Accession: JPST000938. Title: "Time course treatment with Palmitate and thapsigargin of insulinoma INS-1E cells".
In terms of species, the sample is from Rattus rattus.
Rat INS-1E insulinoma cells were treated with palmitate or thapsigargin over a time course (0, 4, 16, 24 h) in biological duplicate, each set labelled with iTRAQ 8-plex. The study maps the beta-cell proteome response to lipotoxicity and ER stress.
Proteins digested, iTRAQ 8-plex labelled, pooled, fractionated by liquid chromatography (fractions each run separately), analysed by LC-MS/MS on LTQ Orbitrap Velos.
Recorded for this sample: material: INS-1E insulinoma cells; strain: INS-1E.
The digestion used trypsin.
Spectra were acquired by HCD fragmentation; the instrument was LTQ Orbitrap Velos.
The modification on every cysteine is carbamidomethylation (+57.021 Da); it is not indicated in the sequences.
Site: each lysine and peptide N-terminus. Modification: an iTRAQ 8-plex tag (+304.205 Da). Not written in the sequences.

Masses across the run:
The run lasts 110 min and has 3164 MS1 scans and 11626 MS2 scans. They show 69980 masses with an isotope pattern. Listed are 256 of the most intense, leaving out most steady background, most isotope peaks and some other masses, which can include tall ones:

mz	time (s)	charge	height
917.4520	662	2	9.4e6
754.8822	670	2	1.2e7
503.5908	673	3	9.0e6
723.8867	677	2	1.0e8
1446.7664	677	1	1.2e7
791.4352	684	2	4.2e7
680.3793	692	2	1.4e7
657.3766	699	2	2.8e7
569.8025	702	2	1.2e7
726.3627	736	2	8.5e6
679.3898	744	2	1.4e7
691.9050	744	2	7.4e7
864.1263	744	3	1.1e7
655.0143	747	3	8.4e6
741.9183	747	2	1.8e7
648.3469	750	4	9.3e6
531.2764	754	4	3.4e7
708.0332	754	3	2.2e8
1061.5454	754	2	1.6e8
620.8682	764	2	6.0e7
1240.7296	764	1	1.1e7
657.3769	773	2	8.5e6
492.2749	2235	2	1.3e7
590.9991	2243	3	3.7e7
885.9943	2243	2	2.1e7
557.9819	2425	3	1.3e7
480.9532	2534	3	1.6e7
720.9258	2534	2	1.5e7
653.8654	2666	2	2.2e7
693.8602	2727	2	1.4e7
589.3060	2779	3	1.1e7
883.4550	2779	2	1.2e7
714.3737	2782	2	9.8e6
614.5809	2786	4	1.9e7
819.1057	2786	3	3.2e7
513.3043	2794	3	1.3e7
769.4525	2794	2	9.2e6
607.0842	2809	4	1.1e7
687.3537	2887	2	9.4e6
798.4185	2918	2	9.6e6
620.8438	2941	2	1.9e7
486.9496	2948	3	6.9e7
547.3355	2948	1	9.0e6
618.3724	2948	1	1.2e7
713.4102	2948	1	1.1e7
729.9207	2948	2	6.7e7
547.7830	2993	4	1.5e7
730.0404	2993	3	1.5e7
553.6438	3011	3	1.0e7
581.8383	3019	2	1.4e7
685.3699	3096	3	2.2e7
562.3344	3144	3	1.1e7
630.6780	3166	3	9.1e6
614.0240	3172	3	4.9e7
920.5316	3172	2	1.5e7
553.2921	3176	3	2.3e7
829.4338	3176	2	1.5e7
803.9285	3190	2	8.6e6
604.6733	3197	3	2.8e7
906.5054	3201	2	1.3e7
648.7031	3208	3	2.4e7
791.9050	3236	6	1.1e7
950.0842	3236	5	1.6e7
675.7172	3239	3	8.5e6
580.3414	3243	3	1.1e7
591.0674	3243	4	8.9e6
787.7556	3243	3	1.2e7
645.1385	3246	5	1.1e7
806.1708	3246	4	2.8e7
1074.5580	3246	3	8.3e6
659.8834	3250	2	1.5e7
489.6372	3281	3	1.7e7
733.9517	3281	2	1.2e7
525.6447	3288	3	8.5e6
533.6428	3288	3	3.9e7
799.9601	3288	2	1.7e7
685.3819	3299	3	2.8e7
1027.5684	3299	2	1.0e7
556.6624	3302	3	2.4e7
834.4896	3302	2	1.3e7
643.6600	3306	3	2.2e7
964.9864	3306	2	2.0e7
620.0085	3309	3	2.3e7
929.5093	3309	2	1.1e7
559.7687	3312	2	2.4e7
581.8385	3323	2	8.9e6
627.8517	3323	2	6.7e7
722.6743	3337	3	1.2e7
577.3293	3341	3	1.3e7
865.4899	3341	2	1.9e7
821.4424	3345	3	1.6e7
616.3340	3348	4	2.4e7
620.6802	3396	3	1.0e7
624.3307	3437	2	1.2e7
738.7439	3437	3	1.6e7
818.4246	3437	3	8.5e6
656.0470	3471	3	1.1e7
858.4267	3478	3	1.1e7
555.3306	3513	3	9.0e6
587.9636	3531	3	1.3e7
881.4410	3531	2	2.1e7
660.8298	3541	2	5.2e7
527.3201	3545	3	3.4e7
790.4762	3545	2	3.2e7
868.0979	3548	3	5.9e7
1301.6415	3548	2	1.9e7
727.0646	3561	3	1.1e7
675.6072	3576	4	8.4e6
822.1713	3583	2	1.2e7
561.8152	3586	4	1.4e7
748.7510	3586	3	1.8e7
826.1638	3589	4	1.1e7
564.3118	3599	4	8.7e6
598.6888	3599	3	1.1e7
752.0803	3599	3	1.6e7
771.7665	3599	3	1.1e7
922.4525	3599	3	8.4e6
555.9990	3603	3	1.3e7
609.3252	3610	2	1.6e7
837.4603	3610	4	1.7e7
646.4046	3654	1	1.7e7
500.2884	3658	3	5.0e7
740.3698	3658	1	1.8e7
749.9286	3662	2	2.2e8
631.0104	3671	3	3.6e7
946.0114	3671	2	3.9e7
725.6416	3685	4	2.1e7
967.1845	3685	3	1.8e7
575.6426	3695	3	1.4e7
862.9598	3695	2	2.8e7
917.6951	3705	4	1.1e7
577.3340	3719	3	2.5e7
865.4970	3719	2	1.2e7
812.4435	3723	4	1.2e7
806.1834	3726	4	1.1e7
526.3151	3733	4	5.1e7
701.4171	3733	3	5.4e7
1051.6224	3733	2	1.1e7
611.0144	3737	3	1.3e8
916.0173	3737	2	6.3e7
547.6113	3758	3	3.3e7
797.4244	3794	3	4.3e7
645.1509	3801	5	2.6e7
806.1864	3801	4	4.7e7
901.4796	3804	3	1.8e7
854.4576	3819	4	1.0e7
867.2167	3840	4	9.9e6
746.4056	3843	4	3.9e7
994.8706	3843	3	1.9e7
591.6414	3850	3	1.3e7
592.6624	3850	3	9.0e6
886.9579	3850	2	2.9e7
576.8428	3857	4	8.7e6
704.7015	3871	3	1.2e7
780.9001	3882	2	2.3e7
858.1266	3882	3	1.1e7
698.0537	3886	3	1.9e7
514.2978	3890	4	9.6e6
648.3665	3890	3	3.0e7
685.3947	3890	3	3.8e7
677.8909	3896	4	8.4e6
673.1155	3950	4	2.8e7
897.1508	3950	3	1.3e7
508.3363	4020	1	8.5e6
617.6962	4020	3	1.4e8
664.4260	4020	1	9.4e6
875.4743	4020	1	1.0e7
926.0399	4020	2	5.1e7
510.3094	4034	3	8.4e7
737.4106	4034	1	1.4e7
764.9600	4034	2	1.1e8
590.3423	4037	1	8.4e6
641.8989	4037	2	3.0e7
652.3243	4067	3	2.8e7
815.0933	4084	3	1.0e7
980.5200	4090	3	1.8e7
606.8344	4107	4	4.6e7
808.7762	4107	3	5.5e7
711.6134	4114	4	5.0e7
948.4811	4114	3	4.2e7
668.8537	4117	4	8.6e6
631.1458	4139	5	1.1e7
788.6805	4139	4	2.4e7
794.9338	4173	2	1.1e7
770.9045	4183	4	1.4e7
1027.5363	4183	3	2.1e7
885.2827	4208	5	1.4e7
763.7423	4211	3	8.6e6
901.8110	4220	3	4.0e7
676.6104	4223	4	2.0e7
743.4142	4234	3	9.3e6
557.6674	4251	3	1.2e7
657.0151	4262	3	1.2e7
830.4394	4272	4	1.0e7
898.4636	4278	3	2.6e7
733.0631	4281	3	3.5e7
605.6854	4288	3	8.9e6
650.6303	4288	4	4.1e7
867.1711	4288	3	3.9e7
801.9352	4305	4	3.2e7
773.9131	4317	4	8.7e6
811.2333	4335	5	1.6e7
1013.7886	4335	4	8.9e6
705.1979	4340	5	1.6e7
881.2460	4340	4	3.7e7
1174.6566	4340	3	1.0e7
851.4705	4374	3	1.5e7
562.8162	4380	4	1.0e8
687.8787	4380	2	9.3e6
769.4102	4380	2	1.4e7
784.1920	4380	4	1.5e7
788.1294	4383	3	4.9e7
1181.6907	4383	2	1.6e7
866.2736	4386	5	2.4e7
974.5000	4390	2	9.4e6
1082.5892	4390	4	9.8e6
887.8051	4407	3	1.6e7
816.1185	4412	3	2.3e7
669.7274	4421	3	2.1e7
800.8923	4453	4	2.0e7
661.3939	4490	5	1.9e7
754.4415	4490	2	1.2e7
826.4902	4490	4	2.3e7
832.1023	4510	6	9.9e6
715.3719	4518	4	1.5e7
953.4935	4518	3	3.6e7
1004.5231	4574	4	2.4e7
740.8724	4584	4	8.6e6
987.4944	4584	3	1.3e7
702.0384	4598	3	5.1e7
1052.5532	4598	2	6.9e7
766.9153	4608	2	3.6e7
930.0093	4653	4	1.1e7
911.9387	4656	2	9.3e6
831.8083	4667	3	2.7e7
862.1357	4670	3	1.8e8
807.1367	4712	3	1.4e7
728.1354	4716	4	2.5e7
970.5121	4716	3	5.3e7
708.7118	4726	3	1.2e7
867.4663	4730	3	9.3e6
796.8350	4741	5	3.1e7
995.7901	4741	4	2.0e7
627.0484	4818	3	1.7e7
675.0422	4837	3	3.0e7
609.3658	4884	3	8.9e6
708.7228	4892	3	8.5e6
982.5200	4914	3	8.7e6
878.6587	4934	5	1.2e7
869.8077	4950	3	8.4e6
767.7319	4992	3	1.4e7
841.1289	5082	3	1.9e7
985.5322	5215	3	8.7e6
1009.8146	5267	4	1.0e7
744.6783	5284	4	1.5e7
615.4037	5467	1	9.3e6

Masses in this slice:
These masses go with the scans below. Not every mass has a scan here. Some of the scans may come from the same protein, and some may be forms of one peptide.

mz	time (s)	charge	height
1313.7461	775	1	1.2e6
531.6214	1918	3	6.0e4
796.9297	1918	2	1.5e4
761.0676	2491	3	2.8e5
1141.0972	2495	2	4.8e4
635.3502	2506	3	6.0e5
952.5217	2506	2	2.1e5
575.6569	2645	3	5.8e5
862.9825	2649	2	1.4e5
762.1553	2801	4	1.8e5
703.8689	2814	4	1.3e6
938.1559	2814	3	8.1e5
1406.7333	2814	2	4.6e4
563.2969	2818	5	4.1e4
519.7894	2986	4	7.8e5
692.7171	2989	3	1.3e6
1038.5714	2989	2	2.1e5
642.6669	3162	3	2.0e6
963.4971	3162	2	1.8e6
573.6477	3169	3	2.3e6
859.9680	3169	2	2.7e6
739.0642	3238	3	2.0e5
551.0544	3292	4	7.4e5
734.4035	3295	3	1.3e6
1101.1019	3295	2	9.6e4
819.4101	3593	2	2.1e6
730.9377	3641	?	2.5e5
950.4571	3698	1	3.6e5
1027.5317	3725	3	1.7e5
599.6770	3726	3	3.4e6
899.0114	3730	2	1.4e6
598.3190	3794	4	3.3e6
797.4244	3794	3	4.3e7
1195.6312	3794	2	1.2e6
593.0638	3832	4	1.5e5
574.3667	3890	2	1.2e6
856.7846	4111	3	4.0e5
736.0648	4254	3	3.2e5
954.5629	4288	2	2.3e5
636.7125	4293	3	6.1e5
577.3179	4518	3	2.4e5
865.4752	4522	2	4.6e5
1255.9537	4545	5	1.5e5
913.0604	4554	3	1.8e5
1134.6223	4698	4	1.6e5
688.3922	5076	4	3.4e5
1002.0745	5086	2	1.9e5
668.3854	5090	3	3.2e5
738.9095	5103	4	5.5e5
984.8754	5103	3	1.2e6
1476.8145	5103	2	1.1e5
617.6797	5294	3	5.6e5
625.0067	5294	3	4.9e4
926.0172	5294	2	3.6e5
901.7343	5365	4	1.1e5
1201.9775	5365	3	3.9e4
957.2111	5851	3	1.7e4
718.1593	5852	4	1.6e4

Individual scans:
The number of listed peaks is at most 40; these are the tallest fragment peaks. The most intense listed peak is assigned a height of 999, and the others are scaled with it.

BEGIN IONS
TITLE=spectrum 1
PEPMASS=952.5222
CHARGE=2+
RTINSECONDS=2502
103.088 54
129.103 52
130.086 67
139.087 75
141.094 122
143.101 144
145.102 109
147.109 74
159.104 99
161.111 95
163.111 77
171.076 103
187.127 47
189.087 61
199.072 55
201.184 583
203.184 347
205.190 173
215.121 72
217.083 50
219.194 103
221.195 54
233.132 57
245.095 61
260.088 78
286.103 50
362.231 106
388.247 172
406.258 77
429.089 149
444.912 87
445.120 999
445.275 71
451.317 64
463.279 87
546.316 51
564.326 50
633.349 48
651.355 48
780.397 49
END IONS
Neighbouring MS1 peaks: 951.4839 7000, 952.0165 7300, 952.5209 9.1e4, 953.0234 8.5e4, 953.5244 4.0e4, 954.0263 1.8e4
Call: TGTSESTSDGLLK
Assignment confidence: 0.90
Close rivals: none in contention
From: Zinc finger protein 280C (Zfp280c, A0A8I6B2J6, Rattus norvegicus)
Peak annotations:
451.317  y1
406.258  b1
463.279  b2
564.326  b3
651.355  b4
780.397  b5
546.316  b3-H2O
633.349  b4-H2O

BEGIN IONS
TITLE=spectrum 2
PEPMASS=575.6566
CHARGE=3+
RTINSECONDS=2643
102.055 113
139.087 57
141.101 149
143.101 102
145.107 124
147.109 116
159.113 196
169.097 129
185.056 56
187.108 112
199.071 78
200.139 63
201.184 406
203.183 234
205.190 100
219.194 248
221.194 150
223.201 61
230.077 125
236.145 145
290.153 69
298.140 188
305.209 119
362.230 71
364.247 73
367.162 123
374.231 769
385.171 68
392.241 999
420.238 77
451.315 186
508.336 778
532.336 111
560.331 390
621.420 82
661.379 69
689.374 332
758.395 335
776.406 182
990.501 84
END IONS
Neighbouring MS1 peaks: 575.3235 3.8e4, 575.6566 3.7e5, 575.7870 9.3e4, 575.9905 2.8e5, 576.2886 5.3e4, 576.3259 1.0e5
Call: SPAESVDNLGK
Assignment confidence: 0.99
Close rivals: none in contention
From: Ankycorbin (Rai14, Q5U312, Rattus norvegicus)
Peak annotations:
451.315  y1
508.336  y2
621.420  y3
392.241  b1
560.331  b3
689.374  b4
776.406  b5
990.501  b7
758.395  b5-H2O
364.247  a1
532.336  a3
661.379  a4
141.101  internal PA-CO
159.113  internal SV-CO
169.097  internal PA
187.108  internal SV
230.077  internal DN
298.140  internal PAE
385.171  internal PAES
102.055  immonium E
305.209  whole tag

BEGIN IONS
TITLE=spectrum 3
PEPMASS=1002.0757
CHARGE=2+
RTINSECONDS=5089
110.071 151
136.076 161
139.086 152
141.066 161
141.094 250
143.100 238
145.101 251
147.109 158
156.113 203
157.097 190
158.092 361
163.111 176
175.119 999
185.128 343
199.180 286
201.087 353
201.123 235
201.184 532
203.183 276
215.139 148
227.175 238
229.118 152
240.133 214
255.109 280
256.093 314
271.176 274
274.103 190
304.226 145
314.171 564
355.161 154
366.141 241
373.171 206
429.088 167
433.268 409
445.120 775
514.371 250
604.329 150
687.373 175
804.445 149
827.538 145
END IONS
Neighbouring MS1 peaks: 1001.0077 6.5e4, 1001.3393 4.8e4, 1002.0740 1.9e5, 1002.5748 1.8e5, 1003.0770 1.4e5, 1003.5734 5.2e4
Call: QNGTVVGTDIAELLLR
Assignment confidence: 0.90
Close rivals: none in contention
From: Protein transport protein sec16 (Sec16a, A0A8I5ZTA3, Rattus norvegicus)
Peak annotations:
175.119  y1
514.371  y4
827.538  y7
433.268  b1
604.329  b3
804.445  b5
158.092  y1-NH3
271.176  y2-NH3
687.373  b4-H2O
256.093  internal GTD-H2O
274.103  internal GTD
314.171  internal IAE
373.171  internal VGTD

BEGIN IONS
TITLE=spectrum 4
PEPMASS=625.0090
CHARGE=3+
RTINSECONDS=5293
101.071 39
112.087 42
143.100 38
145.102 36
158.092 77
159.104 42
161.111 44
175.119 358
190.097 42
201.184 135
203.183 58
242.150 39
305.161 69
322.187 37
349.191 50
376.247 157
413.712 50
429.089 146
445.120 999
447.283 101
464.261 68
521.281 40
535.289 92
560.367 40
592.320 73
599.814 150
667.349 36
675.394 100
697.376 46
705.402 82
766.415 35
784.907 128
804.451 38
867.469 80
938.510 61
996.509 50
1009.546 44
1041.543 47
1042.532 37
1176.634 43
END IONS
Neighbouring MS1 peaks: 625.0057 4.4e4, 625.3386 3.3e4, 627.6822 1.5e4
Call: unassigned

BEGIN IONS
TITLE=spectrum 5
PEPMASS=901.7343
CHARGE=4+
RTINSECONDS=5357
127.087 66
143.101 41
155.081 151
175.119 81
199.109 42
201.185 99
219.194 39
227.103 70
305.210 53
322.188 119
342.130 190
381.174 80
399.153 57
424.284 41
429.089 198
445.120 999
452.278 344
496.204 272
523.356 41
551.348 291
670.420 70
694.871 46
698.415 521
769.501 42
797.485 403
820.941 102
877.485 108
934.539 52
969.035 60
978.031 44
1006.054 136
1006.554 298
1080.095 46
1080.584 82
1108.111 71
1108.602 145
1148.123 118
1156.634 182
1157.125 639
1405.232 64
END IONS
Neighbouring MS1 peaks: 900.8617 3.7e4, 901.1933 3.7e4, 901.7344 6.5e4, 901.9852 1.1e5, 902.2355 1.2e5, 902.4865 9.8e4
Call: FVFVPGPEDPGFGSILPRPPLAESITQEFR
Assignment confidence: 0.90
Close rivals: none in contention
From: DNA polymerase epsilon subunit (Pole2, D4ABZ5, Rattus norvegicus)
Peak annotations:
175.119  y1
322.188  y2
820.941  y14^2
877.485  y15^2
1006.054  y18^2
1108.111  y20^2
1156.634  y21^2
452.278  b1
551.348  b2
698.415  b3
797.485  b4
969.035  y17-NH3^2
1148.123  y21-NH3^2
424.284  a1
523.356  a2
670.420  a3
769.501  a4
127.087  internal PG-CO
155.081  internal PG
199.109  internal PE-CO
227.103  internal PE
342.130  internal PED
381.174  internal PGPE
399.153  internal GPED
496.204  internal PGPED
305.210  whole tag
1006.554  y18^2+i
1108.602  y20^2+i

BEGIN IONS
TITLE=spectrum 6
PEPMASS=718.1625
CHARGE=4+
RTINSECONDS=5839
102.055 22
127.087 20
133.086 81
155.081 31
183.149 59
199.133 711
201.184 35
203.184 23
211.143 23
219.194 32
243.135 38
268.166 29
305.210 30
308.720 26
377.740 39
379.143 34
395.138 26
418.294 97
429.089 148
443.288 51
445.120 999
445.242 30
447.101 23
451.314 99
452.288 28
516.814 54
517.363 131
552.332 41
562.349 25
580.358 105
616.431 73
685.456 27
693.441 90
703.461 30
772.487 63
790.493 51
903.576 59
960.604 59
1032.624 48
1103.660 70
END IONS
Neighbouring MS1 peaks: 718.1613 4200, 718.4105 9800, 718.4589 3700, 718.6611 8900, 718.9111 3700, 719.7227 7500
Call: LVVSSLEALESCFAVGPIIEK
Assignment confidence: 0.99
Close rivals: none in contention
From: E3 ubiquitin-protein ligase UBR4 (Ubr4, Q2TL32, Rattus norvegicus)
Peak annotations:
451.314  y1
580.358  y2
693.441  y3
452.288  y5^2
960.604  y6
418.294  b1
517.363  b2
616.431  b3
703.461  b4
790.493  b5
903.576  b6
1032.624  b7
1103.660  b8
562.349  y2-H2O
443.288  y5-H2O^2
685.456  b4-H2O
772.487  b5-H2O
268.166  internal GPI
379.143  internal CFA
395.138  internal SCF
102.055  immonium E
305.210  whole tag

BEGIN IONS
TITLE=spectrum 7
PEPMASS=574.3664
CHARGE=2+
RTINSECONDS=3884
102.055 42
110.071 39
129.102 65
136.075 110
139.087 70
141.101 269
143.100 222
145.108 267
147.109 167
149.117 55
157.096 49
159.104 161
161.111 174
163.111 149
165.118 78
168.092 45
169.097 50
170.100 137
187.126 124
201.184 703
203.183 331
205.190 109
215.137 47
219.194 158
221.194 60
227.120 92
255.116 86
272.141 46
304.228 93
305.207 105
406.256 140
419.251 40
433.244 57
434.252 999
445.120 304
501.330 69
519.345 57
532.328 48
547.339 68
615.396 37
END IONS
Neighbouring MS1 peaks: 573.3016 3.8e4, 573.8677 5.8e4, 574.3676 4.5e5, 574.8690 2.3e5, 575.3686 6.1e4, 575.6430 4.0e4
Call: none found

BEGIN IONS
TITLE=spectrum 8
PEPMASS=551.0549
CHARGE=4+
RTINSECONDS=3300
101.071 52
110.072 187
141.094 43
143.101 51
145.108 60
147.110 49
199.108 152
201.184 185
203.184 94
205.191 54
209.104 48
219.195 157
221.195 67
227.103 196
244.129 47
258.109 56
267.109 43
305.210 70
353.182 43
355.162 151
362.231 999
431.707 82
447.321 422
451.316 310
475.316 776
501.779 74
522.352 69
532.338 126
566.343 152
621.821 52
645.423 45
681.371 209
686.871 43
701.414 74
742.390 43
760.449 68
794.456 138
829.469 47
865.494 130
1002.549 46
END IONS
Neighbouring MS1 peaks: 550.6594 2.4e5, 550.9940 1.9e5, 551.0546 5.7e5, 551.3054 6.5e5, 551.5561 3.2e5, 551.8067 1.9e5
Call: GLPEQLQEHAIDDK
Assignment confidence: 0.99
Close rivals: none in contention
From: a variant or close relative of Scaffold attachment factor B1 (Safb, O88453, Rattus norvegicus)
Peak annotations:
451.316  y1
566.343  y2
681.371  y3
794.456  y4
865.494  y5
1002.549  y6
501.779  y6^2
686.871  y9^2
362.231  b1
475.316  b2
701.414  b4
829.469  b5
621.821  y8-NH3^2
742.390  y10-NH3^2
447.321  a2
199.108  internal PE-CO
209.104  internal HA
227.103  internal PE
258.109  internal EQ
267.109  internal EH
355.162  internal PEQ
101.071  immonium Q
110.072  immonium H
305.210  whole tag

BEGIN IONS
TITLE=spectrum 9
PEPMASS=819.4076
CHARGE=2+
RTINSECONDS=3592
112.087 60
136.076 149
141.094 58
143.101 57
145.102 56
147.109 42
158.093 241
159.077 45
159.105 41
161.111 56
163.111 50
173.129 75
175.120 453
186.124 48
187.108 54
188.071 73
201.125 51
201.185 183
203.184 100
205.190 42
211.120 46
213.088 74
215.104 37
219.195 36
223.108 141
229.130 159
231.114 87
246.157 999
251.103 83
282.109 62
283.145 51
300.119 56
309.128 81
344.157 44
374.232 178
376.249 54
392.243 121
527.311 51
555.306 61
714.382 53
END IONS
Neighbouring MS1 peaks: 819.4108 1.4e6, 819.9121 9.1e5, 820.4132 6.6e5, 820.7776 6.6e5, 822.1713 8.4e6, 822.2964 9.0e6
Call: SYFM(+15.99)ESLVDAR
Assignment confidence: 0.90
Close rivals: none in contention
From: Liprin-alpha-3 (Ppfia3, Q91Z79, Rattus norvegicus)
Peak annotations:
175.120  y1
246.157  y2
392.243  b1
555.306  b2
158.093  y1-NH3
229.130  y2-NH3
344.157  y3-NH3
527.311  a2
173.129  internal SL-CO
187.108  internal VD-CO
201.125  internal SL
215.104  internal VD
112.087  immonium R-NH3
136.076  immonium Y

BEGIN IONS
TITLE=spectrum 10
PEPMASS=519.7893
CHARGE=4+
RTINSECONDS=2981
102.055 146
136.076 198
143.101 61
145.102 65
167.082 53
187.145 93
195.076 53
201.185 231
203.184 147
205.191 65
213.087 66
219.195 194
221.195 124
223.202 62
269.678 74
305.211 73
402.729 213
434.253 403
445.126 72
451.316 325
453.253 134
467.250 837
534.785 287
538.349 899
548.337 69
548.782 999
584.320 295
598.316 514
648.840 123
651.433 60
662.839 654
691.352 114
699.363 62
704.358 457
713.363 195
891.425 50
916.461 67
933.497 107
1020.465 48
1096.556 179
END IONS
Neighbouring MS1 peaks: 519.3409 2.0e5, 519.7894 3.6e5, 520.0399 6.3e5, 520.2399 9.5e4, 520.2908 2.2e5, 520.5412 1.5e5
Call: EVRDEYVETLSK
Assignment confidence: 0.99
Close rivals: none in contention
From: Vacuolar protein sorting-associated protein 52 homolog (Vps52, O55166, Rattus norvegicus)
Peak annotations:
451.316  y1
538.349  y2
269.678  y2^2
651.433  y3
434.253  b1
402.729  b4^2
933.497  b5
467.250  b5^2
1096.556  b6
548.782  b6^2
598.316  b7^2
662.839  b8^2
713.363  b9^2
916.461  b5-NH3
704.358  b9-H2O^2
102.055  immonium E
136.076  immonium Y
305.211  whole tag

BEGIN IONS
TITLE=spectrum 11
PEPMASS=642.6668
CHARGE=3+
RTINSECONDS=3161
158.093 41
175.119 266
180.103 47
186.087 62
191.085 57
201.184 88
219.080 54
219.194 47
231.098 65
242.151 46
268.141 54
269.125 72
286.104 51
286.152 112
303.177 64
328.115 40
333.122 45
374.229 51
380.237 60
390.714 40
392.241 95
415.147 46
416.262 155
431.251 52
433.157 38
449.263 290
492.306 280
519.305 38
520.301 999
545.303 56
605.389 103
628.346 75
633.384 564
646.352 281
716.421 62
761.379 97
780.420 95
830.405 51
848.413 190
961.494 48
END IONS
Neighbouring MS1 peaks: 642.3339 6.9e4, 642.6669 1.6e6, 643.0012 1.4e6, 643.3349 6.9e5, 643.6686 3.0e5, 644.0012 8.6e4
Call: SGAIM(+15.99)ANLSDTEIQR
Assignment confidence: 0.99
Close rivals: none in contention
From: Liprin-alpha-3 (Ppfia3, Q91Z79, Rattus norvegicus)
Peak annotations:
175.119  y1
303.177  y2
416.262  y3
545.303  y4
646.352  y5
761.379  y6
848.413  y7
961.494  y8
392.241  b1
449.263  b2
520.301  b3
633.384  b4
780.420  b5
158.093  y1-NH3
286.152  y2-NH3
628.346  y5-H2O
830.405  y7-H2O
431.251  b2-H2O
716.421  b5-CH4SO
492.306  a3
605.389  a4
186.087  internal AN
191.085  internal M(+15.99)A-CO
219.080  internal M(+15.99)A
231.098  internal TE
242.151  internal IQ
333.122  internal M(+15.99)AN
433.157  internal SDTE

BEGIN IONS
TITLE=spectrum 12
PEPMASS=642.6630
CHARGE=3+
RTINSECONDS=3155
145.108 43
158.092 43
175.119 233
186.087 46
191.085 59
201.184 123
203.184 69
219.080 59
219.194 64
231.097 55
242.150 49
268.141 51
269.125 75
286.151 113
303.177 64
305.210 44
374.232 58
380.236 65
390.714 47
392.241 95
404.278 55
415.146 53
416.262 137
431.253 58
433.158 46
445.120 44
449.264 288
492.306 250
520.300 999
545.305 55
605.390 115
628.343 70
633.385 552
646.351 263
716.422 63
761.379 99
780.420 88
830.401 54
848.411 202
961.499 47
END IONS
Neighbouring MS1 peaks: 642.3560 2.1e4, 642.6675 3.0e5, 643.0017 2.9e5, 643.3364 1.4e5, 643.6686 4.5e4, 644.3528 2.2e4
Same precursor as scan 11 and at about the same time. Shared peaks include scan 11's y1, y2, y3, y4, y5, y6, y7 and y8.
Call: SGAIM(+15.99)ANLSDTEIQR
Assignment confidence: 0.90
Close rivals: none in contention
From: Liprin-alpha-3 (Ppfia3, Q91Z79, Rattus norvegicus)
Peak annotations:
175.119  y1
303.177  y2
416.262  y3
545.305  y4
646.351  y5
761.379  y6
848.411  y7
961.499  y8
392.241  b1
449.264  b2
520.300  b3
633.385  b4
780.420  b5
158.092  y1-NH3
286.151  y2-NH3
628.343  y5-H2O
830.401  y7-H2O
431.253  b2-H2O
716.422  b5-CH4SO
492.306  a3
605.390  a4
186.087  internal AN
191.085  internal M(+15.99)A-CO
219.080  internal M(+15.99)A
231.097  internal TE
242.150  internal IQ
433.158  internal SDTE
305.210  whole tag

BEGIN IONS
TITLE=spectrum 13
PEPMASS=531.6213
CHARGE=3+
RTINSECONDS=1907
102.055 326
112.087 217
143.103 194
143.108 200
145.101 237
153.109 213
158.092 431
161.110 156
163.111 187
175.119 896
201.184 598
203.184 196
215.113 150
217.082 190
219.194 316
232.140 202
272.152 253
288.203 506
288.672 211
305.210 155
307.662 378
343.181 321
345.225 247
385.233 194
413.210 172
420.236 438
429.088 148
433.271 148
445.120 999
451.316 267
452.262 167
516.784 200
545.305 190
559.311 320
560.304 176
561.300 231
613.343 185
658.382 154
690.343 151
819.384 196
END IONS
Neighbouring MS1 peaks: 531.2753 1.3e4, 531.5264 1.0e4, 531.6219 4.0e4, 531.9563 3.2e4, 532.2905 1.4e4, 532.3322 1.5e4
Call: DRVVEESELGR
Assignment confidence: 0.99
Close rivals: none in contention
From: Complement component C9 (C9, Q62930, Rattus norvegicus)
Peak annotations:
175.119  y1
232.140  y2
345.225  y3
561.300  y5
690.343  y6
819.384  y7
420.236  b1
288.672  b2^2
452.262  b5^2
516.784  b6^2
560.304  b7^2
158.092  y1-NH3
215.113  y2-NH3
272.152  y5-H2O^2
559.311  b2-NH3
658.382  b3-NH3
102.055  immonium E
112.087  immonium R-NH3
305.210  whole tag

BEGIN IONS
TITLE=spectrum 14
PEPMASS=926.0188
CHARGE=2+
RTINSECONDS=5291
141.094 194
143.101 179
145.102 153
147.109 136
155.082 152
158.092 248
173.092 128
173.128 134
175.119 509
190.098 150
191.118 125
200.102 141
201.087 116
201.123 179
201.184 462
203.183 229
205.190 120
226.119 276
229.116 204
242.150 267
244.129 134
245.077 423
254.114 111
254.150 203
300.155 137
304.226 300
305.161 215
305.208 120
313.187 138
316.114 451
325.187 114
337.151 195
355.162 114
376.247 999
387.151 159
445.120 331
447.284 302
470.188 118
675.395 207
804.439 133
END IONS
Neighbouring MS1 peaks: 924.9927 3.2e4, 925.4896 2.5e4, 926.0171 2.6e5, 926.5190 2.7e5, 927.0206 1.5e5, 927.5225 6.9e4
Call: AALDEAATVLQAAFR
Assignment confidence: 0.90
Close rivals: none in contention
From: IQ motif containing E (Iqce, A0ABK0M2F5, Rattus norvegicus)
Peak annotations:
175.119  y1
376.247  b1
447.284  b2
675.395  b4
804.439  b5
158.092  y1-NH3
305.161  y2-NH3
226.119  internal AAT-H2O
244.129  internal AAT
300.155  internal ALD
313.187  internal LQA
316.114  internal DEA
387.151  internal DEAA
305.208  whole tag

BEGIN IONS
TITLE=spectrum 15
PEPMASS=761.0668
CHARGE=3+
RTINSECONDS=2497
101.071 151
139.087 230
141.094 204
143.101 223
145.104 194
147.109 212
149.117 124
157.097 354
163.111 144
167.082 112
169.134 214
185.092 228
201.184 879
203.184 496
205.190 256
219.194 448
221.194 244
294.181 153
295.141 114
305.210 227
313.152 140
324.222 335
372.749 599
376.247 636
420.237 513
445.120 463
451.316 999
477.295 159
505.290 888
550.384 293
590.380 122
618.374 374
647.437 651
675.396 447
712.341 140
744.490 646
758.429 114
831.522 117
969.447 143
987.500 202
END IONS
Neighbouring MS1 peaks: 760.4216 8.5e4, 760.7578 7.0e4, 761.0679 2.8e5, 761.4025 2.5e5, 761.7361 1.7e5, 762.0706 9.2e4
Call: AELGM(+15.99)NDSPSQSPPVK
Assignment confidence: 0.99
Close rivals: none in contention
From: Propionate--CoA ligase (Acss2, A0A8I6GJ11, Rattus norvegicus)
Peak annotations:
451.316  y1
550.384  y2
647.437  y3
324.222  y3^2
744.490  y4
372.749  y4^2
831.522  y5
376.247  b1
505.290  b2
618.374  b3
675.396  b4
758.429  b5-CH4SO
987.500  b7-CH4SO
477.295  a2
590.380  a3
157.097  internal SP-CO
167.082  internal SP-H2O
185.092  internal SP
294.181  internal PPV
295.141  internal PSQ-H2O
313.152  internal PSQ
101.071  immonium Q
305.210  whole tag

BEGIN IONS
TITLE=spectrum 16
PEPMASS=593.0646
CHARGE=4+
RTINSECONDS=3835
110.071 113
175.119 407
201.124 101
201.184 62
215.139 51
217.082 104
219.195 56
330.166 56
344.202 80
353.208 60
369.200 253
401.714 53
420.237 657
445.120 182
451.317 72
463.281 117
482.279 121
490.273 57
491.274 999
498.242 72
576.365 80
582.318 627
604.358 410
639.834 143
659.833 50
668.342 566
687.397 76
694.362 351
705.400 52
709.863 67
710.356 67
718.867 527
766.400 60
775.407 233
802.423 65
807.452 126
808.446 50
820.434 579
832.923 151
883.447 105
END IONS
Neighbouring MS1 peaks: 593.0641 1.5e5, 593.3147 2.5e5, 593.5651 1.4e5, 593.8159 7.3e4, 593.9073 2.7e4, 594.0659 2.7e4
Call: DALTDLTGDAERLPVEGHR
Assignment confidence: 0.99
Close rivals: none in contention
From: Diacylglycerol lipase-alpha (Dagla, Q5YLM1, Rattus norvegicus)
Peak annotations:
175.119  y1
369.200  y3
498.242  y4
694.362  y6
807.452  y7
482.279  y8^2
582.318  y10^2
639.834  y11^2
668.342  y12^2
718.867  y13^2
775.407  y14^2
832.923  y15^2
883.447  y16^2
420.237  b1
491.274  b2
604.358  b3
820.434  b5
659.833  y12-NH3^2
709.863  y13-H2O^2
710.356  y13-NH3^2
766.400  y14-H2O^2
687.397  b4-H2O
802.423  b5-H2O
463.281  a2
576.365  a3
215.139  internal LT
217.082  internal TD
330.166  internal LTD
110.071  immonium H
808.446  y7+i

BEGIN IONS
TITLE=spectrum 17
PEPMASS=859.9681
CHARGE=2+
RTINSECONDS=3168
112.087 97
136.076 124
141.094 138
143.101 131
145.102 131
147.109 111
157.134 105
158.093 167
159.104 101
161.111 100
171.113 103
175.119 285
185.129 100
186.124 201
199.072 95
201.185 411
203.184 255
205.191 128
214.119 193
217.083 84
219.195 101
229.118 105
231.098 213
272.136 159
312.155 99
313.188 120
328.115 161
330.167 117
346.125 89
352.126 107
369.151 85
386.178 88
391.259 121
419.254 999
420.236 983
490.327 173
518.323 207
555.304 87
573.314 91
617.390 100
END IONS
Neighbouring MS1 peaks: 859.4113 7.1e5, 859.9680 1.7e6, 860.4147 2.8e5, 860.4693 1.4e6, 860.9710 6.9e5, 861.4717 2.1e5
Call: NVVALDTEVANNR
Assignment confidence: 0.90
Close rivals: none in contention
From: Low-density lipoprotein receptor (Ldlr, P35952, Rattus norvegicus)
Peak annotations:
175.119  y1
573.314  y5
419.254  b1
518.323  b2
617.390  b3
158.093  y1-NH3
272.136  y2-NH3
386.178  y3-NH3
391.259  a1
490.327  a2
312.155  internal LDT-H2O
328.115  internal DTE-H2O
330.167  internal LDT
346.125  internal DTE
112.087  immonium R-NH3

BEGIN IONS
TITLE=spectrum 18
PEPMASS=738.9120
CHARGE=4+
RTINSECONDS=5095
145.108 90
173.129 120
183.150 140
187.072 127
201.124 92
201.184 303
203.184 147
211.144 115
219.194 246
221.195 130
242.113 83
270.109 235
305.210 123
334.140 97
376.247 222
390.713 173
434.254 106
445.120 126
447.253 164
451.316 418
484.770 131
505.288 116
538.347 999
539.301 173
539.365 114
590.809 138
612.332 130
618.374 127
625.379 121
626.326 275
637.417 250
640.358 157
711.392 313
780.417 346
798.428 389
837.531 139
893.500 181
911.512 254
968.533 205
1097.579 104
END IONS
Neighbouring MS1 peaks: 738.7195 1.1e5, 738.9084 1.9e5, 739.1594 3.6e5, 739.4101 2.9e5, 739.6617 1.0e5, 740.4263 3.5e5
Call: AYTASLGETAVAFDFGPLVTVSK
Assignment confidence: 0.99
Close rivals: none in contention
From: Nuclear pore complex protein Nup88 (Nup88, O08658, Rattus norvegicus)
Peak annotations:
451.316  y1
538.347  y2
637.417  y3
837.531  y5
376.247  b1
640.358  b3
711.392  b4
798.428  b5
911.512  b6
968.533  b7
1097.579  b8
780.417  b5-H2O
893.500  b6-H2O
173.129  internal SL-CO
183.150  internal PL-CO
187.072  internal GE
201.124  internal SL
211.144  internal PL
334.140  internal AFD
305.210  whole tag

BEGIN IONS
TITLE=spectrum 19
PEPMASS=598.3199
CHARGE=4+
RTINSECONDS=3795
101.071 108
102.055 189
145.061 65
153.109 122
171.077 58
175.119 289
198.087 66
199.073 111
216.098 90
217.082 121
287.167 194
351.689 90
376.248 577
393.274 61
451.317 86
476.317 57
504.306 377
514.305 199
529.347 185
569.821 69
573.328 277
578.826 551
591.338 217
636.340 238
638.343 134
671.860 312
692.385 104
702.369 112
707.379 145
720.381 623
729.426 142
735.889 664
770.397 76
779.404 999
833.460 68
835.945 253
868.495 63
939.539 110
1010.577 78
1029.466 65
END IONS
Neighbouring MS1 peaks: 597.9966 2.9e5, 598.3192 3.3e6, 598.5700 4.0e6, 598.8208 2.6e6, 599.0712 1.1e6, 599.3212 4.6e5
Call: AQSELSGAADEAARAEIQIR
Assignment confidence: 0.99
Close rivals: none in contention
From: ATP synthase F(1) complex subunit delta, mitochondrial (Atp5f1d, P35434, Rattus norvegicus)
Peak annotations:
175.119  y1
529.347  y4
729.426  y6
514.305  y9^2
578.826  y10^2
636.340  y11^2
671.860  y12^2
707.379  y13^2
735.889  y14^2
779.404  y15^2
835.945  y16^2
376.248  b1
504.306  b2
591.338  b3
720.381  b4
833.460  b5
868.495  y7-NH3
939.539  y8-NH3
1010.577  y9-NH3
569.821  y10-H2O^2
770.397  y15-H2O^2
573.328  b3-H2O
702.369  b4-H2O
476.317  a2
692.385  a4
145.061  internal SG
198.087  internal QS-H2O
199.073  internal SE-H2O
216.098  internal QS
217.082  internal SE
101.071  immonium Q
102.055  immonium E

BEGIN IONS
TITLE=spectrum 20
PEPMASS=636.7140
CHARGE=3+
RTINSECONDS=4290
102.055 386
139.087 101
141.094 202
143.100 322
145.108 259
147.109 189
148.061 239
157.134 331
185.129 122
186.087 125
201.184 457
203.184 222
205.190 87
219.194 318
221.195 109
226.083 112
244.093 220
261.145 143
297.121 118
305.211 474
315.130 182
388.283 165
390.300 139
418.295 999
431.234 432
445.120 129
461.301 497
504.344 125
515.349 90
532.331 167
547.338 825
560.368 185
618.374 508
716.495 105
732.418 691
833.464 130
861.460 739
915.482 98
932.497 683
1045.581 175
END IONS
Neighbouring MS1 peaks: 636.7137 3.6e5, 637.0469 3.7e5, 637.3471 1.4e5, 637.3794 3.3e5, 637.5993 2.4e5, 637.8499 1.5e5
Call: IEANEALVKALE
Assignment confidence: 0.99
Close rivals: none in contention
From: ATP synthase F(1) complex subunit delta, mitochondrial (Atp5f1d, P35434, Rattus norvegicus)
Peak annotations:
148.061  y1
261.145  y2
418.295  b1
547.338  b2
618.374  b3
732.418  b4
861.460  b5
932.497  b6
1045.581  b7
390.300  a1
833.464  a5
157.134  internal AL-CO
185.129  internal AL
186.087  internal AN
226.083  internal NE-H2O
244.093  internal NE
297.121  internal EAN-H2O
315.130  internal EAN
504.344  internal KA
716.495  internal ALVK
102.055  immonium E
305.211  whole tag

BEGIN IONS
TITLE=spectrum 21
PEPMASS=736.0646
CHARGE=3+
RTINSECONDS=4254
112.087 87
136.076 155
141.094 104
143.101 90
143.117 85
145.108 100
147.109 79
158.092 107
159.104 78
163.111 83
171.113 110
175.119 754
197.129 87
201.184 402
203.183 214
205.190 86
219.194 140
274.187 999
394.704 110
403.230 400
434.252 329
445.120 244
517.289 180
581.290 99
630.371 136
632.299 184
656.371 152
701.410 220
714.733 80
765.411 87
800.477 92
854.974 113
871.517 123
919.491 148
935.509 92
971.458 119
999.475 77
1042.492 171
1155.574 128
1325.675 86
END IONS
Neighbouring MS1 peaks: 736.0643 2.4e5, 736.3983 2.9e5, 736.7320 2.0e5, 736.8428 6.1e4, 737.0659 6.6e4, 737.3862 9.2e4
Call: EM(+15.99)LAVAVLAAERGGDEVR
Assignment confidence: 0.99
Close rivals: none in contention
From: Golgi-resident adenosine 3',5'-bisphosphate 3'-phosphatase (Bpnt2, D4AD37, Rattus norvegicus)
Peak annotations:
175.119  y1
274.187  y2
403.230  y3
632.299  y6
394.704  y7^2
434.252  b1
581.290  b2
765.411  b4
935.509  b6
158.092  y1-NH3
971.458  y9-NH3
1042.492  y10-NH3
1155.574  y11-NH3
1325.675  y13-NH3
517.289  b2-CH4SO
630.371  b3-CH4SO
701.410  b4-CH4SO
800.477  b5-CH4SO
871.517  b6-CH4SO
714.733  precursor-CH4SO^3
143.117  internal AV-CO
171.113  internal AV
112.087  immonium R-NH3

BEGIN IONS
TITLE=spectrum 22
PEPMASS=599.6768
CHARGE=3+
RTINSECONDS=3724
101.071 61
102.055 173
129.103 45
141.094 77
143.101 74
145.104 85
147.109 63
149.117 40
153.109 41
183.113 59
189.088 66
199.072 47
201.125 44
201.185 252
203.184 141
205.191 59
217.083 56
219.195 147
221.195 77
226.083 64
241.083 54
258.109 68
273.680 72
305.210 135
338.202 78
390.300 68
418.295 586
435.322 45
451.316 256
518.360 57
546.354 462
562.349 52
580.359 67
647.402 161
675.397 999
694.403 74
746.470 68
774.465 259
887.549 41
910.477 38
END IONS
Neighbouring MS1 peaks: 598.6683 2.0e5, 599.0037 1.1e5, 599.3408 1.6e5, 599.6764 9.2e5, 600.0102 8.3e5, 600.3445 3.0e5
Call: LQEVLSENEK
Assignment confidence: 0.99
Close rivals: none in contention
From: Structural maintenance of chromosomes protein (Smc2, D4A5Q2, Rattus norvegicus)
Peak annotations:
451.316  y1
580.359  y2
694.403  y3
910.477  y5
418.295  b1
546.354  b2
675.397  b3
774.465  b4
887.549  b5
562.349  y2-H2O
390.300  a1
518.360  a2
647.402  a3
746.470  a4
183.113  internal LS-H2O
189.088  internal SE-CO
199.072  internal SE-H2O
201.125  internal LS
217.083  internal SE
258.109  internal QE
101.071  immonium Q
102.055  immonium E
305.210  whole tag

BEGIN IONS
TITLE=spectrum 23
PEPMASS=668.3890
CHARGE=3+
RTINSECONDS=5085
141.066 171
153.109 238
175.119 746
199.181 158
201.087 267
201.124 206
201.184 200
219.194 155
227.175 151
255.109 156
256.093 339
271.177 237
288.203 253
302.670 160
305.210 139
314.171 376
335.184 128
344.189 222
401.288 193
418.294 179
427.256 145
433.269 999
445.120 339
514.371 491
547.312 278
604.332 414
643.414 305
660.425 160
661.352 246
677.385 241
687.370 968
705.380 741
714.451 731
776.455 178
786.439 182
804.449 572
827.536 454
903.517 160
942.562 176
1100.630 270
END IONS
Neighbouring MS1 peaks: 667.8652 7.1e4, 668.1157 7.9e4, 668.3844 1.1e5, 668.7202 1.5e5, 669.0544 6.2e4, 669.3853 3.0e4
The same neutral mass as scan 3, in a different charge state and at about the same time. The peaks in common include scan 3's b1, b3, b5, y1, y4 and y7.
Call: QNGTVVGTDIAELLLR
Assignment confidence: 0.90
Close rivals: none in contention
From: Protein transport protein sec16 (Sec16a, A0A8I5ZTA3, Rattus norvegicus)
Peak annotations:
175.119  y1
288.203  y2
401.288  y3
514.371  y4
643.414  y5
714.451  y6
827.536  y7
942.562  y8
1100.630  y10
433.269  b1
547.312  b2
604.332  b3
705.380  b4
804.449  b5
903.517  b6
271.177  y2-NH3
687.370  b4-H2O
786.439  b5-H2O
677.385  a4
776.455  a5
199.181  internal LL-CO
201.087  internal AE
201.124  internal TV
227.175  internal LL
314.171  internal IAE
427.256  internal IAEL
305.210  whole tag

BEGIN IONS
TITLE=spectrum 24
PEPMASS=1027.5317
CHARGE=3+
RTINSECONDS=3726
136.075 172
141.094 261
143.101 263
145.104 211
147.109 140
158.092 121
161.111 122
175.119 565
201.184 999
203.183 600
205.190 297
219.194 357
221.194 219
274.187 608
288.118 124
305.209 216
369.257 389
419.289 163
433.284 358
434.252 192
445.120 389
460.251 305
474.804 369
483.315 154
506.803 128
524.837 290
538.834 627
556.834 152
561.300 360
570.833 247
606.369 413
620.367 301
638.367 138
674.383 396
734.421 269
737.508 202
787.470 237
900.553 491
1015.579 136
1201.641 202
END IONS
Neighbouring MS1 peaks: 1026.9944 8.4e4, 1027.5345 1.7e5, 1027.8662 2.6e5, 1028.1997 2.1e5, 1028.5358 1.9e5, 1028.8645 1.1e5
Call: KQM(+15.99)QYLDSM(+15.99)NGEDLLLTGEVR
Assignment confidence: 0.99
Close rivals: none in contention
From: RCG37273, isoform CRA_a (Uqcc1, M0RAB6, Rattus norvegicus)
Peak annotations:
175.119  y1
274.187  y2
460.251  y4
561.300  y5
674.383  y6
787.470  y7
900.553  y8
1015.579  y9
1201.641  y11
737.508  b1
369.257  b1^2
433.284  b2^2
506.803  b3^2
570.833  b4^2
158.092  y1-NH3
288.118  internal TGE
136.075  immonium Y
305.209  whole tag

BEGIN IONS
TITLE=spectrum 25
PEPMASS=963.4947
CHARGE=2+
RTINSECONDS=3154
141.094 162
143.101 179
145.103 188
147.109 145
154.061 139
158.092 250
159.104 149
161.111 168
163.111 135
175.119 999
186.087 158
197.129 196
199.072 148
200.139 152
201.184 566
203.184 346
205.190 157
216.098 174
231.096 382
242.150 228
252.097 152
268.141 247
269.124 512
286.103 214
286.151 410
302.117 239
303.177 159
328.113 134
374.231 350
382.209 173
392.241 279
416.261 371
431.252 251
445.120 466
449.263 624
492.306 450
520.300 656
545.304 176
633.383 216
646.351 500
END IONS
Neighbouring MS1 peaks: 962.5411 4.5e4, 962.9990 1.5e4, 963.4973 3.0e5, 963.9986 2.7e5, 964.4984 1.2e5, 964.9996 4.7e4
Same neutral mass as scan 11, in a different charge state and at about the same time. Recurring here: scan 11's b2, b3, b4, y1, y2, y3, y4 and y5.
Call: SGAIM(+15.99)ANLSDTEIQR
Assignment confidence: 0.99
Close rivals: none in contention
From: Liprin-alpha-3 (Ppfia3, Q91Z79, Rattus norvegicus)
Peak annotations:
175.119  y1
303.177  y2
416.261  y3
545.304  y4
646.351  y5
392.241  b1
449.263  b2
520.300  b3
633.383  b4
158.092  y1-NH3
286.151  y2-NH3
431.252  b2-H2O
492.306  a3
186.087  internal AN
231.096  internal TE
242.150  internal IQ

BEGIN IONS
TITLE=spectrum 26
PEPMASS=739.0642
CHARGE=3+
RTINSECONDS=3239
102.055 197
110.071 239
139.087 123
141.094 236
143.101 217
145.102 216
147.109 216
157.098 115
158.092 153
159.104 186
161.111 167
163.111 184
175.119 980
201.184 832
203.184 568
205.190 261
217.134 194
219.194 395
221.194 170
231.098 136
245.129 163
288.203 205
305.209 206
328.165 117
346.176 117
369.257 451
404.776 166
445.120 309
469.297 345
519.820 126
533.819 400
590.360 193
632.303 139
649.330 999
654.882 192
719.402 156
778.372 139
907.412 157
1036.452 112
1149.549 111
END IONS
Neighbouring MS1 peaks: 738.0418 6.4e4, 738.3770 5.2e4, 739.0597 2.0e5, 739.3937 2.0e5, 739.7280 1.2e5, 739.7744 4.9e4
Call: KAEELEEEPFTER
Assignment confidence: 0.90
Close rivals: none in contention
From: Thyroid hormone receptor-associated protein 3 (Thrap3, Q5M7V8, Rattus norvegicus)
Peak annotations:
175.119  y1
649.330  y5
778.372  y6
907.412  y7
1036.452  y8
369.257  b1^2
404.776  b2^2
469.297  b3^2
533.819  b4^2
590.360  b5^2
654.882  b6^2
719.402  b7^2
158.092  y1-NH3
632.303  y5-NH3
217.134  internal PF-CO
231.098  internal TE
245.129  internal PF
328.165  internal PFT-H2O
346.176  internal PFT
102.055  immonium E
305.209  whole tag

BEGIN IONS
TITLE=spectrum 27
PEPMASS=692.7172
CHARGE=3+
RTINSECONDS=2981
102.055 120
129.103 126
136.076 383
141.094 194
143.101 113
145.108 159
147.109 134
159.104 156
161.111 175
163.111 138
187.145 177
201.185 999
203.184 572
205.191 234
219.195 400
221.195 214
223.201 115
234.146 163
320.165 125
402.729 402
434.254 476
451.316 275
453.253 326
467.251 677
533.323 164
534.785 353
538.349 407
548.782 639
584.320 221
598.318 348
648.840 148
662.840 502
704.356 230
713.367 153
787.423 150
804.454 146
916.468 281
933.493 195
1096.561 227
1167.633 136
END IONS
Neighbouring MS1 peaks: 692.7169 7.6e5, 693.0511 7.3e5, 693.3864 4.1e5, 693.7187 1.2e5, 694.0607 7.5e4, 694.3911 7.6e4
The same neutral mass as scan 10, in a different charge state and at about the same time. The peaks in common include scan 10's b5^2, b6, b6^2, b7^2, b8^2, b9^2, y1 and y2.
Call: EVRDEYVETLSK
Assignment confidence: 0.99
Close rivals: none in contention
From: Vacuolar protein sorting-associated protein 52 homolog (Vps52, O55166, Rattus norvegicus)
Peak annotations:
451.316  y1
538.349  y2
434.254  b1
533.323  b2
804.454  b4
402.729  b4^2
933.493  b5
467.251  b5^2
1096.561  b6
548.782  b6^2
598.318  b7^2
662.840  b8^2
713.367  b9^2
787.423  b4-NH3
916.468  b5-NH3
704.356  b9-H2O^2
102.055  immonium E
136.076  immonium Y

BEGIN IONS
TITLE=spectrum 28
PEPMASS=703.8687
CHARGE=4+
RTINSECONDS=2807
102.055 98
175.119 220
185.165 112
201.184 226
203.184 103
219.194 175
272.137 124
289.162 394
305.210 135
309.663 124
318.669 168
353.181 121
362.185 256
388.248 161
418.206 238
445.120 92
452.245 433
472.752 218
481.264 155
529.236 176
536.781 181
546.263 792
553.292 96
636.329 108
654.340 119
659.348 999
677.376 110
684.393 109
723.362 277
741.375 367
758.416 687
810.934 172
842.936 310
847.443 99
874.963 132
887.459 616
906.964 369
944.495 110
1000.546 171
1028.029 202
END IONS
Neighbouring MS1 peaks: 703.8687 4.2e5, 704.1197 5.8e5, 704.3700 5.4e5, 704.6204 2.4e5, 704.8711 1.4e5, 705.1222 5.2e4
Call: M(+15.99)TTSPPKDSDQLEVIQENR
Assignment confidence: 0.99
Close rivals: none in contention
From: E3 ubiquitin-protein ligase UBR4 (Ubr4, Q2TL32, Rattus norvegicus)
Peak annotations:
175.119  y1
289.162  y2
418.206  y3
546.263  y4
659.348  y5
758.416  y6
887.459  y7
1000.546  y8
452.245  b1
553.292  b2
654.340  b3
741.375  b4
684.393  b7^2
842.936  b10^2
906.964  b11^2
1028.029  b13^2
272.137  y2-NH3
529.236  y4-NH3
636.329  b3-H2O
677.376  b4-CH4SO
847.443  internal PKDSD
944.495  internal PPKDSD
102.055  immonium E
305.210  whole tag

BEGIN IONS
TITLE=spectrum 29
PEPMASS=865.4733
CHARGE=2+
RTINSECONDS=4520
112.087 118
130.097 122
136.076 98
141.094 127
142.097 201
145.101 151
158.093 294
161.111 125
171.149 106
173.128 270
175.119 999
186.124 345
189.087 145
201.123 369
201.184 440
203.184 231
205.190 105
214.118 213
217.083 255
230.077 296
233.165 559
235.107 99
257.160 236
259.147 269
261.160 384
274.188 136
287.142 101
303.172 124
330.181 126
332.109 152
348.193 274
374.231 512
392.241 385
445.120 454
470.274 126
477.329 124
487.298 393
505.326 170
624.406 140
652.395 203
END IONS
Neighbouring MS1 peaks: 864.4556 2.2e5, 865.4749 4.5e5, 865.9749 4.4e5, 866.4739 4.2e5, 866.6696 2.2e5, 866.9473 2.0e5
Call: SLFLFSEDNVVR
Assignment confidence: 0.99
Close rivals: none in contention
From: Voltage-dependent P/Q-type calcium channel subunit alpha-1A (Cacna1a, P54282, Rattus norvegicus)
Peak annotations:
175.119  y1
274.188  y2
487.298  y4
392.241  b1
505.326  b2
652.395  b3
158.093  y1-NH3
257.160  y2-NH3
470.274  y4-NH3
477.329  a2
624.406  a3
330.181  internal LFS-H2O
332.109  internal SED
348.193  internal LFS
112.087  immonium R-NH3

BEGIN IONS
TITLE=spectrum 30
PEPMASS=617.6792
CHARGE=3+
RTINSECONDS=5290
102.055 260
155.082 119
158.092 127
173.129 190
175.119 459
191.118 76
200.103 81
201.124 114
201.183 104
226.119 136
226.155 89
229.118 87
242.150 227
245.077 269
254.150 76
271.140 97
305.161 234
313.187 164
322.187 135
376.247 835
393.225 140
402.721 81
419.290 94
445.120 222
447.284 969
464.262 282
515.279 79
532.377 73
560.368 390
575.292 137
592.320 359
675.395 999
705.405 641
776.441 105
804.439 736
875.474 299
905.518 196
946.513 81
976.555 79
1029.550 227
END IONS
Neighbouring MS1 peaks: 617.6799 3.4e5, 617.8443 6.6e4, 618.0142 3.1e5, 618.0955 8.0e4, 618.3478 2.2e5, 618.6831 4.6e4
The same neutral mass as scan 14, at another charge and at about the same time. The peaks in common include that scan's b1, b2, b4, b5 and y1.
Call: AALDEAATVLQAAFR
Assignment confidence: 0.99
Close rivals: none in contention
From: IQ motif containing E (Iqce, A0ABK0M2F5, Rattus norvegicus)
Peak annotations:
175.119  y1
322.187  y2
393.225  y3
464.262  y4
592.320  y5
705.405  y6
905.518  y8
976.555  y9
376.247  b1
447.284  b2
560.368  b3
675.395  b4
804.439  b5
875.474  b6
946.513  b7
158.092  y1-NH3
305.161  y2-NH3
575.292  y5-NH3
1029.550  b8-H2O
419.290  a2
532.377  a3
776.441  a5
173.129  internal TV-CO
200.103  internal QA
201.124  internal TV
229.118  internal LD
242.150  internal LQ
245.077  internal DE
271.140  internal QAA
313.187  internal LQA
102.055  immonium E

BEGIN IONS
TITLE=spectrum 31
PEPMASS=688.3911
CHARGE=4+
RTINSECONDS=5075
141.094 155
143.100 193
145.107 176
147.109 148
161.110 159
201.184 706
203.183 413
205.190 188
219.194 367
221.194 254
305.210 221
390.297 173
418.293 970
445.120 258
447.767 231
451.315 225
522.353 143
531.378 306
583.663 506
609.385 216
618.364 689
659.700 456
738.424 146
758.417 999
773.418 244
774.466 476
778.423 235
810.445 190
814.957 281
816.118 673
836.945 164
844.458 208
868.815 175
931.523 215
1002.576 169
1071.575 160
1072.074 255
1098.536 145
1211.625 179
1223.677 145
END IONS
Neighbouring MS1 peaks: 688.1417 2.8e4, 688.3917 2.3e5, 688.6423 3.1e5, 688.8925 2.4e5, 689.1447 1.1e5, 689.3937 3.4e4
Call: ILQDIDRELDLVERESAK
Assignment confidence: 0.99
Close rivals: none in contention
From: Protein piccolo (Pclo, Q9JKS6, Rattus norvegicus)
Peak annotations:
451.315  y1
522.353  y2
609.385  y3
738.424  y4
447.767  y5^2
618.364  y8^2
583.663  y12^3
659.700  y14^3
778.423  y17^3
418.293  b1
531.378  b2
774.466  b4
1002.576  b6
758.417  b10^2
814.957  b11^2
1071.575  b15^2
390.297  a1
305.210  whole tag
1072.074  b15^2+i

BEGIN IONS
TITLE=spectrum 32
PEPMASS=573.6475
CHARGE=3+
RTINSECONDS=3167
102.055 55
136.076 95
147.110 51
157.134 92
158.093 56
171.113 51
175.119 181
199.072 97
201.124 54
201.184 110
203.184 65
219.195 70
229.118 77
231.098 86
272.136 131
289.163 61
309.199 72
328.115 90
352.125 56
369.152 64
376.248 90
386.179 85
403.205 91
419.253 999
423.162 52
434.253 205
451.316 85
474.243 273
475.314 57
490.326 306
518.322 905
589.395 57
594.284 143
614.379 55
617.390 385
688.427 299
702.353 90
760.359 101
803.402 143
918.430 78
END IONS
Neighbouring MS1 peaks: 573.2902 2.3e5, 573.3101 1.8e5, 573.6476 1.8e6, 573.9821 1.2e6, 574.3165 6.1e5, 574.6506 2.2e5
The same neutral mass as scan 17, in a different charge state and at about the same time. The peaks in common include scan 17's b1, b2, b3 and y1.
Call: NVVALDTEVANNR
Assignment confidence: 0.99
Close rivals: none in contention
From: Low-density lipoprotein receptor (Ldlr, P35952, Rattus norvegicus)
Peak annotations:
175.119  y1
289.163  y2
403.205  y3
474.243  y4
702.353  y6
803.402  y7
918.430  y8
419.253  b1
518.322  b2
617.390  b3
688.427  b4
158.093  y1-NH3
272.136  y2-NH3
386.179  y3-NH3
490.326  a2
589.395  a3
171.113  internal VA
201.124  internal LD-CO
229.118  internal LD
231.098  internal TE
102.055  immonium E

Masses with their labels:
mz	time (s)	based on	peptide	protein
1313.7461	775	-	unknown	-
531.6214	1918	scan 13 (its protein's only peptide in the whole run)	DRVVEESELGR	C9 (rests on one peptide)
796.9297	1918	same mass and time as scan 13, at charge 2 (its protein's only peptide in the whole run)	DRVVEESELGR	C9 (rests on one peptide)
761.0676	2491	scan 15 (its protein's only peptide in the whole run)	AELGM(+15.99)NDSPSQSPPVK	Acss2 (rests on one peptide)
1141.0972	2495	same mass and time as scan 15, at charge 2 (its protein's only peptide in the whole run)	AELGM(+15.99)NDSPSQSPPVK	Acss2 (rests on one peptide)
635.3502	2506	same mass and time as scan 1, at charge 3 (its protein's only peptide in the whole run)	TGTSESTSDGLLK	Zfp280c (rests on one peptide)
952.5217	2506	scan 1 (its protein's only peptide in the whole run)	TGTSESTSDGLLK	Zfp280c (rests on one peptide)
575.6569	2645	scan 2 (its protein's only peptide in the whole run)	SPAESVDNLGK	Rai14 (rests on one peptide)
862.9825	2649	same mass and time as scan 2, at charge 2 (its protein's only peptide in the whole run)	SPAESVDNLGK	Rai14 (rests on one peptide)
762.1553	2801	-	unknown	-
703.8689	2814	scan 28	M(+15.99)TTSPPKDSDQLEVIQENR	Ubr4
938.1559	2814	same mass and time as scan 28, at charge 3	M(+15.99)TTSPPKDSDQLEVIQENR	Ubr4
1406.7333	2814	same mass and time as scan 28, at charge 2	M(+15.99)TTSPPKDSDQLEVIQENR	Ubr4
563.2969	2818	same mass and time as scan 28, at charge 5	M(+15.99)TTSPPKDSDQLEVIQENR	Ubr4
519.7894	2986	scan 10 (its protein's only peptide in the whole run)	EVRDEYVETLSK	Vps52 (rests on one peptide)
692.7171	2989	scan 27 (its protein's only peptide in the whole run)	EVRDEYVETLSK	Vps52 (rests on one peptide)
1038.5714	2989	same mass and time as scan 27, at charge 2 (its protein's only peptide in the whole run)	EVRDEYVETLSK	Vps52 (rests on one peptide)
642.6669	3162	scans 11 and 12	SGAIM(+15.99)ANLSDTEIQR	Ppfia3
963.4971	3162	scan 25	SGAIM(+15.99)ANLSDTEIQR	Ppfia3
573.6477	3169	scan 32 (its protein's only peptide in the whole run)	NVVALDTEVANNR	Ldlr (rests on one peptide)
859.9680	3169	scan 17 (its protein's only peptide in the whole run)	NVVALDTEVANNR	Ldlr (rests on one peptide)
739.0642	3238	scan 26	KAEELEEEPFTER	Thrap3
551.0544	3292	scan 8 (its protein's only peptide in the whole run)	GLPEQLQEHAIDDK	a variant or close relative of Safb (rests on one peptide)
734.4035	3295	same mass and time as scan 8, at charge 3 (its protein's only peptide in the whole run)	GLPEQLQEHAIDDK	a variant or close relative of Safb (rests on one peptide)
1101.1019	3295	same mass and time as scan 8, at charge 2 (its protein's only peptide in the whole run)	GLPEQLQEHAIDDK	a variant or close relative of Safb (rests on one peptide)
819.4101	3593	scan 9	SYFM(+15.99)ESLVDAR	Ppfia3
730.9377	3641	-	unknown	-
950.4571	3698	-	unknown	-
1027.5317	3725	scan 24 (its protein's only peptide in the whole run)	KQM(+15.99)QYLDSM(+15.99)NGEDLLLTGEVR	Uqcc1 (rests on one peptide)
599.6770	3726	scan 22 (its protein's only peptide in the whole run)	LQEVLSENEK	Smc2 (rests on one peptide)
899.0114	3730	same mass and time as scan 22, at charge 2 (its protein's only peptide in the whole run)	LQEVLSENEK	Smc2 (rests on one peptide)
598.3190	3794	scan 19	AQSELSGAADEAARAEIQIR	Atp5f1d
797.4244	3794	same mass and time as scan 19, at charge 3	AQSELSGAADEAARAEIQIR	Atp5f1d
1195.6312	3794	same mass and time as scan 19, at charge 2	AQSELSGAADEAARAEIQIR	Atp5f1d
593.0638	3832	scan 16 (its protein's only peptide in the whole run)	DALTDLTGDAERLPVEGHR	Dagla (rests on one peptide)
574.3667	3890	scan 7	unknown	-
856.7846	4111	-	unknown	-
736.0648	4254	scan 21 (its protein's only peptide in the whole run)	EM(+15.99)LAVAVLAAERGGDEVR	Bpnt2 (rests on one peptide)
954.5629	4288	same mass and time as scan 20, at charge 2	IEANEALVKALE	Atp5f1d
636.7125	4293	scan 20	IEANEALVKALE	Atp5f1d
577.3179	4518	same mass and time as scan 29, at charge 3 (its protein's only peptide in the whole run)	SLFLFSEDNVVR	Cacna1a (rests on one peptide)
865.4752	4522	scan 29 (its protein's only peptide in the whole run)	SLFLFSEDNVVR	Cacna1a (rests on one peptide)
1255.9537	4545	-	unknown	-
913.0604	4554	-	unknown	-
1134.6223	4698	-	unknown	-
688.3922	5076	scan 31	ILQDIDRELDLVERESAK	Pclo
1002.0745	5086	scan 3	QNGTVVGTDIAELLLR	Sec16a
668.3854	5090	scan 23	QNGTVVGTDIAELLLR	Sec16a
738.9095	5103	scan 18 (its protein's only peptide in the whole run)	AYTASLGETAVAFDFGPLVTVSK	Nup88 (rests on one peptide)
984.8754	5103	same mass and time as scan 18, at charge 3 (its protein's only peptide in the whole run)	AYTASLGETAVAFDFGPLVTVSK	Nup88 (rests on one peptide)
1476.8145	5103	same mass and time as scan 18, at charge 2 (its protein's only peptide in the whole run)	AYTASLGETAVAFDFGPLVTVSK	Nup88 (rests on one peptide)
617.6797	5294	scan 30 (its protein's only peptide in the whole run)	AALDEAATVLQAAFR	Iqce (rests on one peptide)
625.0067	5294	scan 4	unknown	-
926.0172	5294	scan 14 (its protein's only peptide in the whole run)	AALDEAATVLQAAFR	Iqce (rests on one peptide)
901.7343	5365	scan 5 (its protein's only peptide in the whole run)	FVFVPGPEDPGFGSILPRPPLAESITQEFR	Pole2 (rests on one peptide)
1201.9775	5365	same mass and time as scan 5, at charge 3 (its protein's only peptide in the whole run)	FVFVPGPEDPGFGSILPRPPLAESITQEFR	Pole2 (rests on one peptide)
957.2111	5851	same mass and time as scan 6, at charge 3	LVVSSLEALESCFAVGPIIEK	Ubr4
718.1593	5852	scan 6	LVVSSLEALESCFAVGPIIEK	Ubr4

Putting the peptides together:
- Scans 6 and 28: 2 peptides of E3 ubiquitin-protein ligase UBR4 (Ubr4, Q2TL32, Rattus norvegicus). These scans cover residues 1472-1490 and 2478-2498 of its 5194 residues.
- Scans 9, 11, 12 and 25: 2 peptides of Liprin-alpha-3 (Ppfia3, Q91Z79, Rattus norvegicus). These scans cover residues 865-879 and 970-980 of its 1192 residues.
- Scans 19 and 20: 2 peptides of ATP synthase F(1) complex subunit delta, mitochondrial (Atp5f1d, P35434, Rattus norvegicus). These scans cover residues 137-168 of its 168 residues.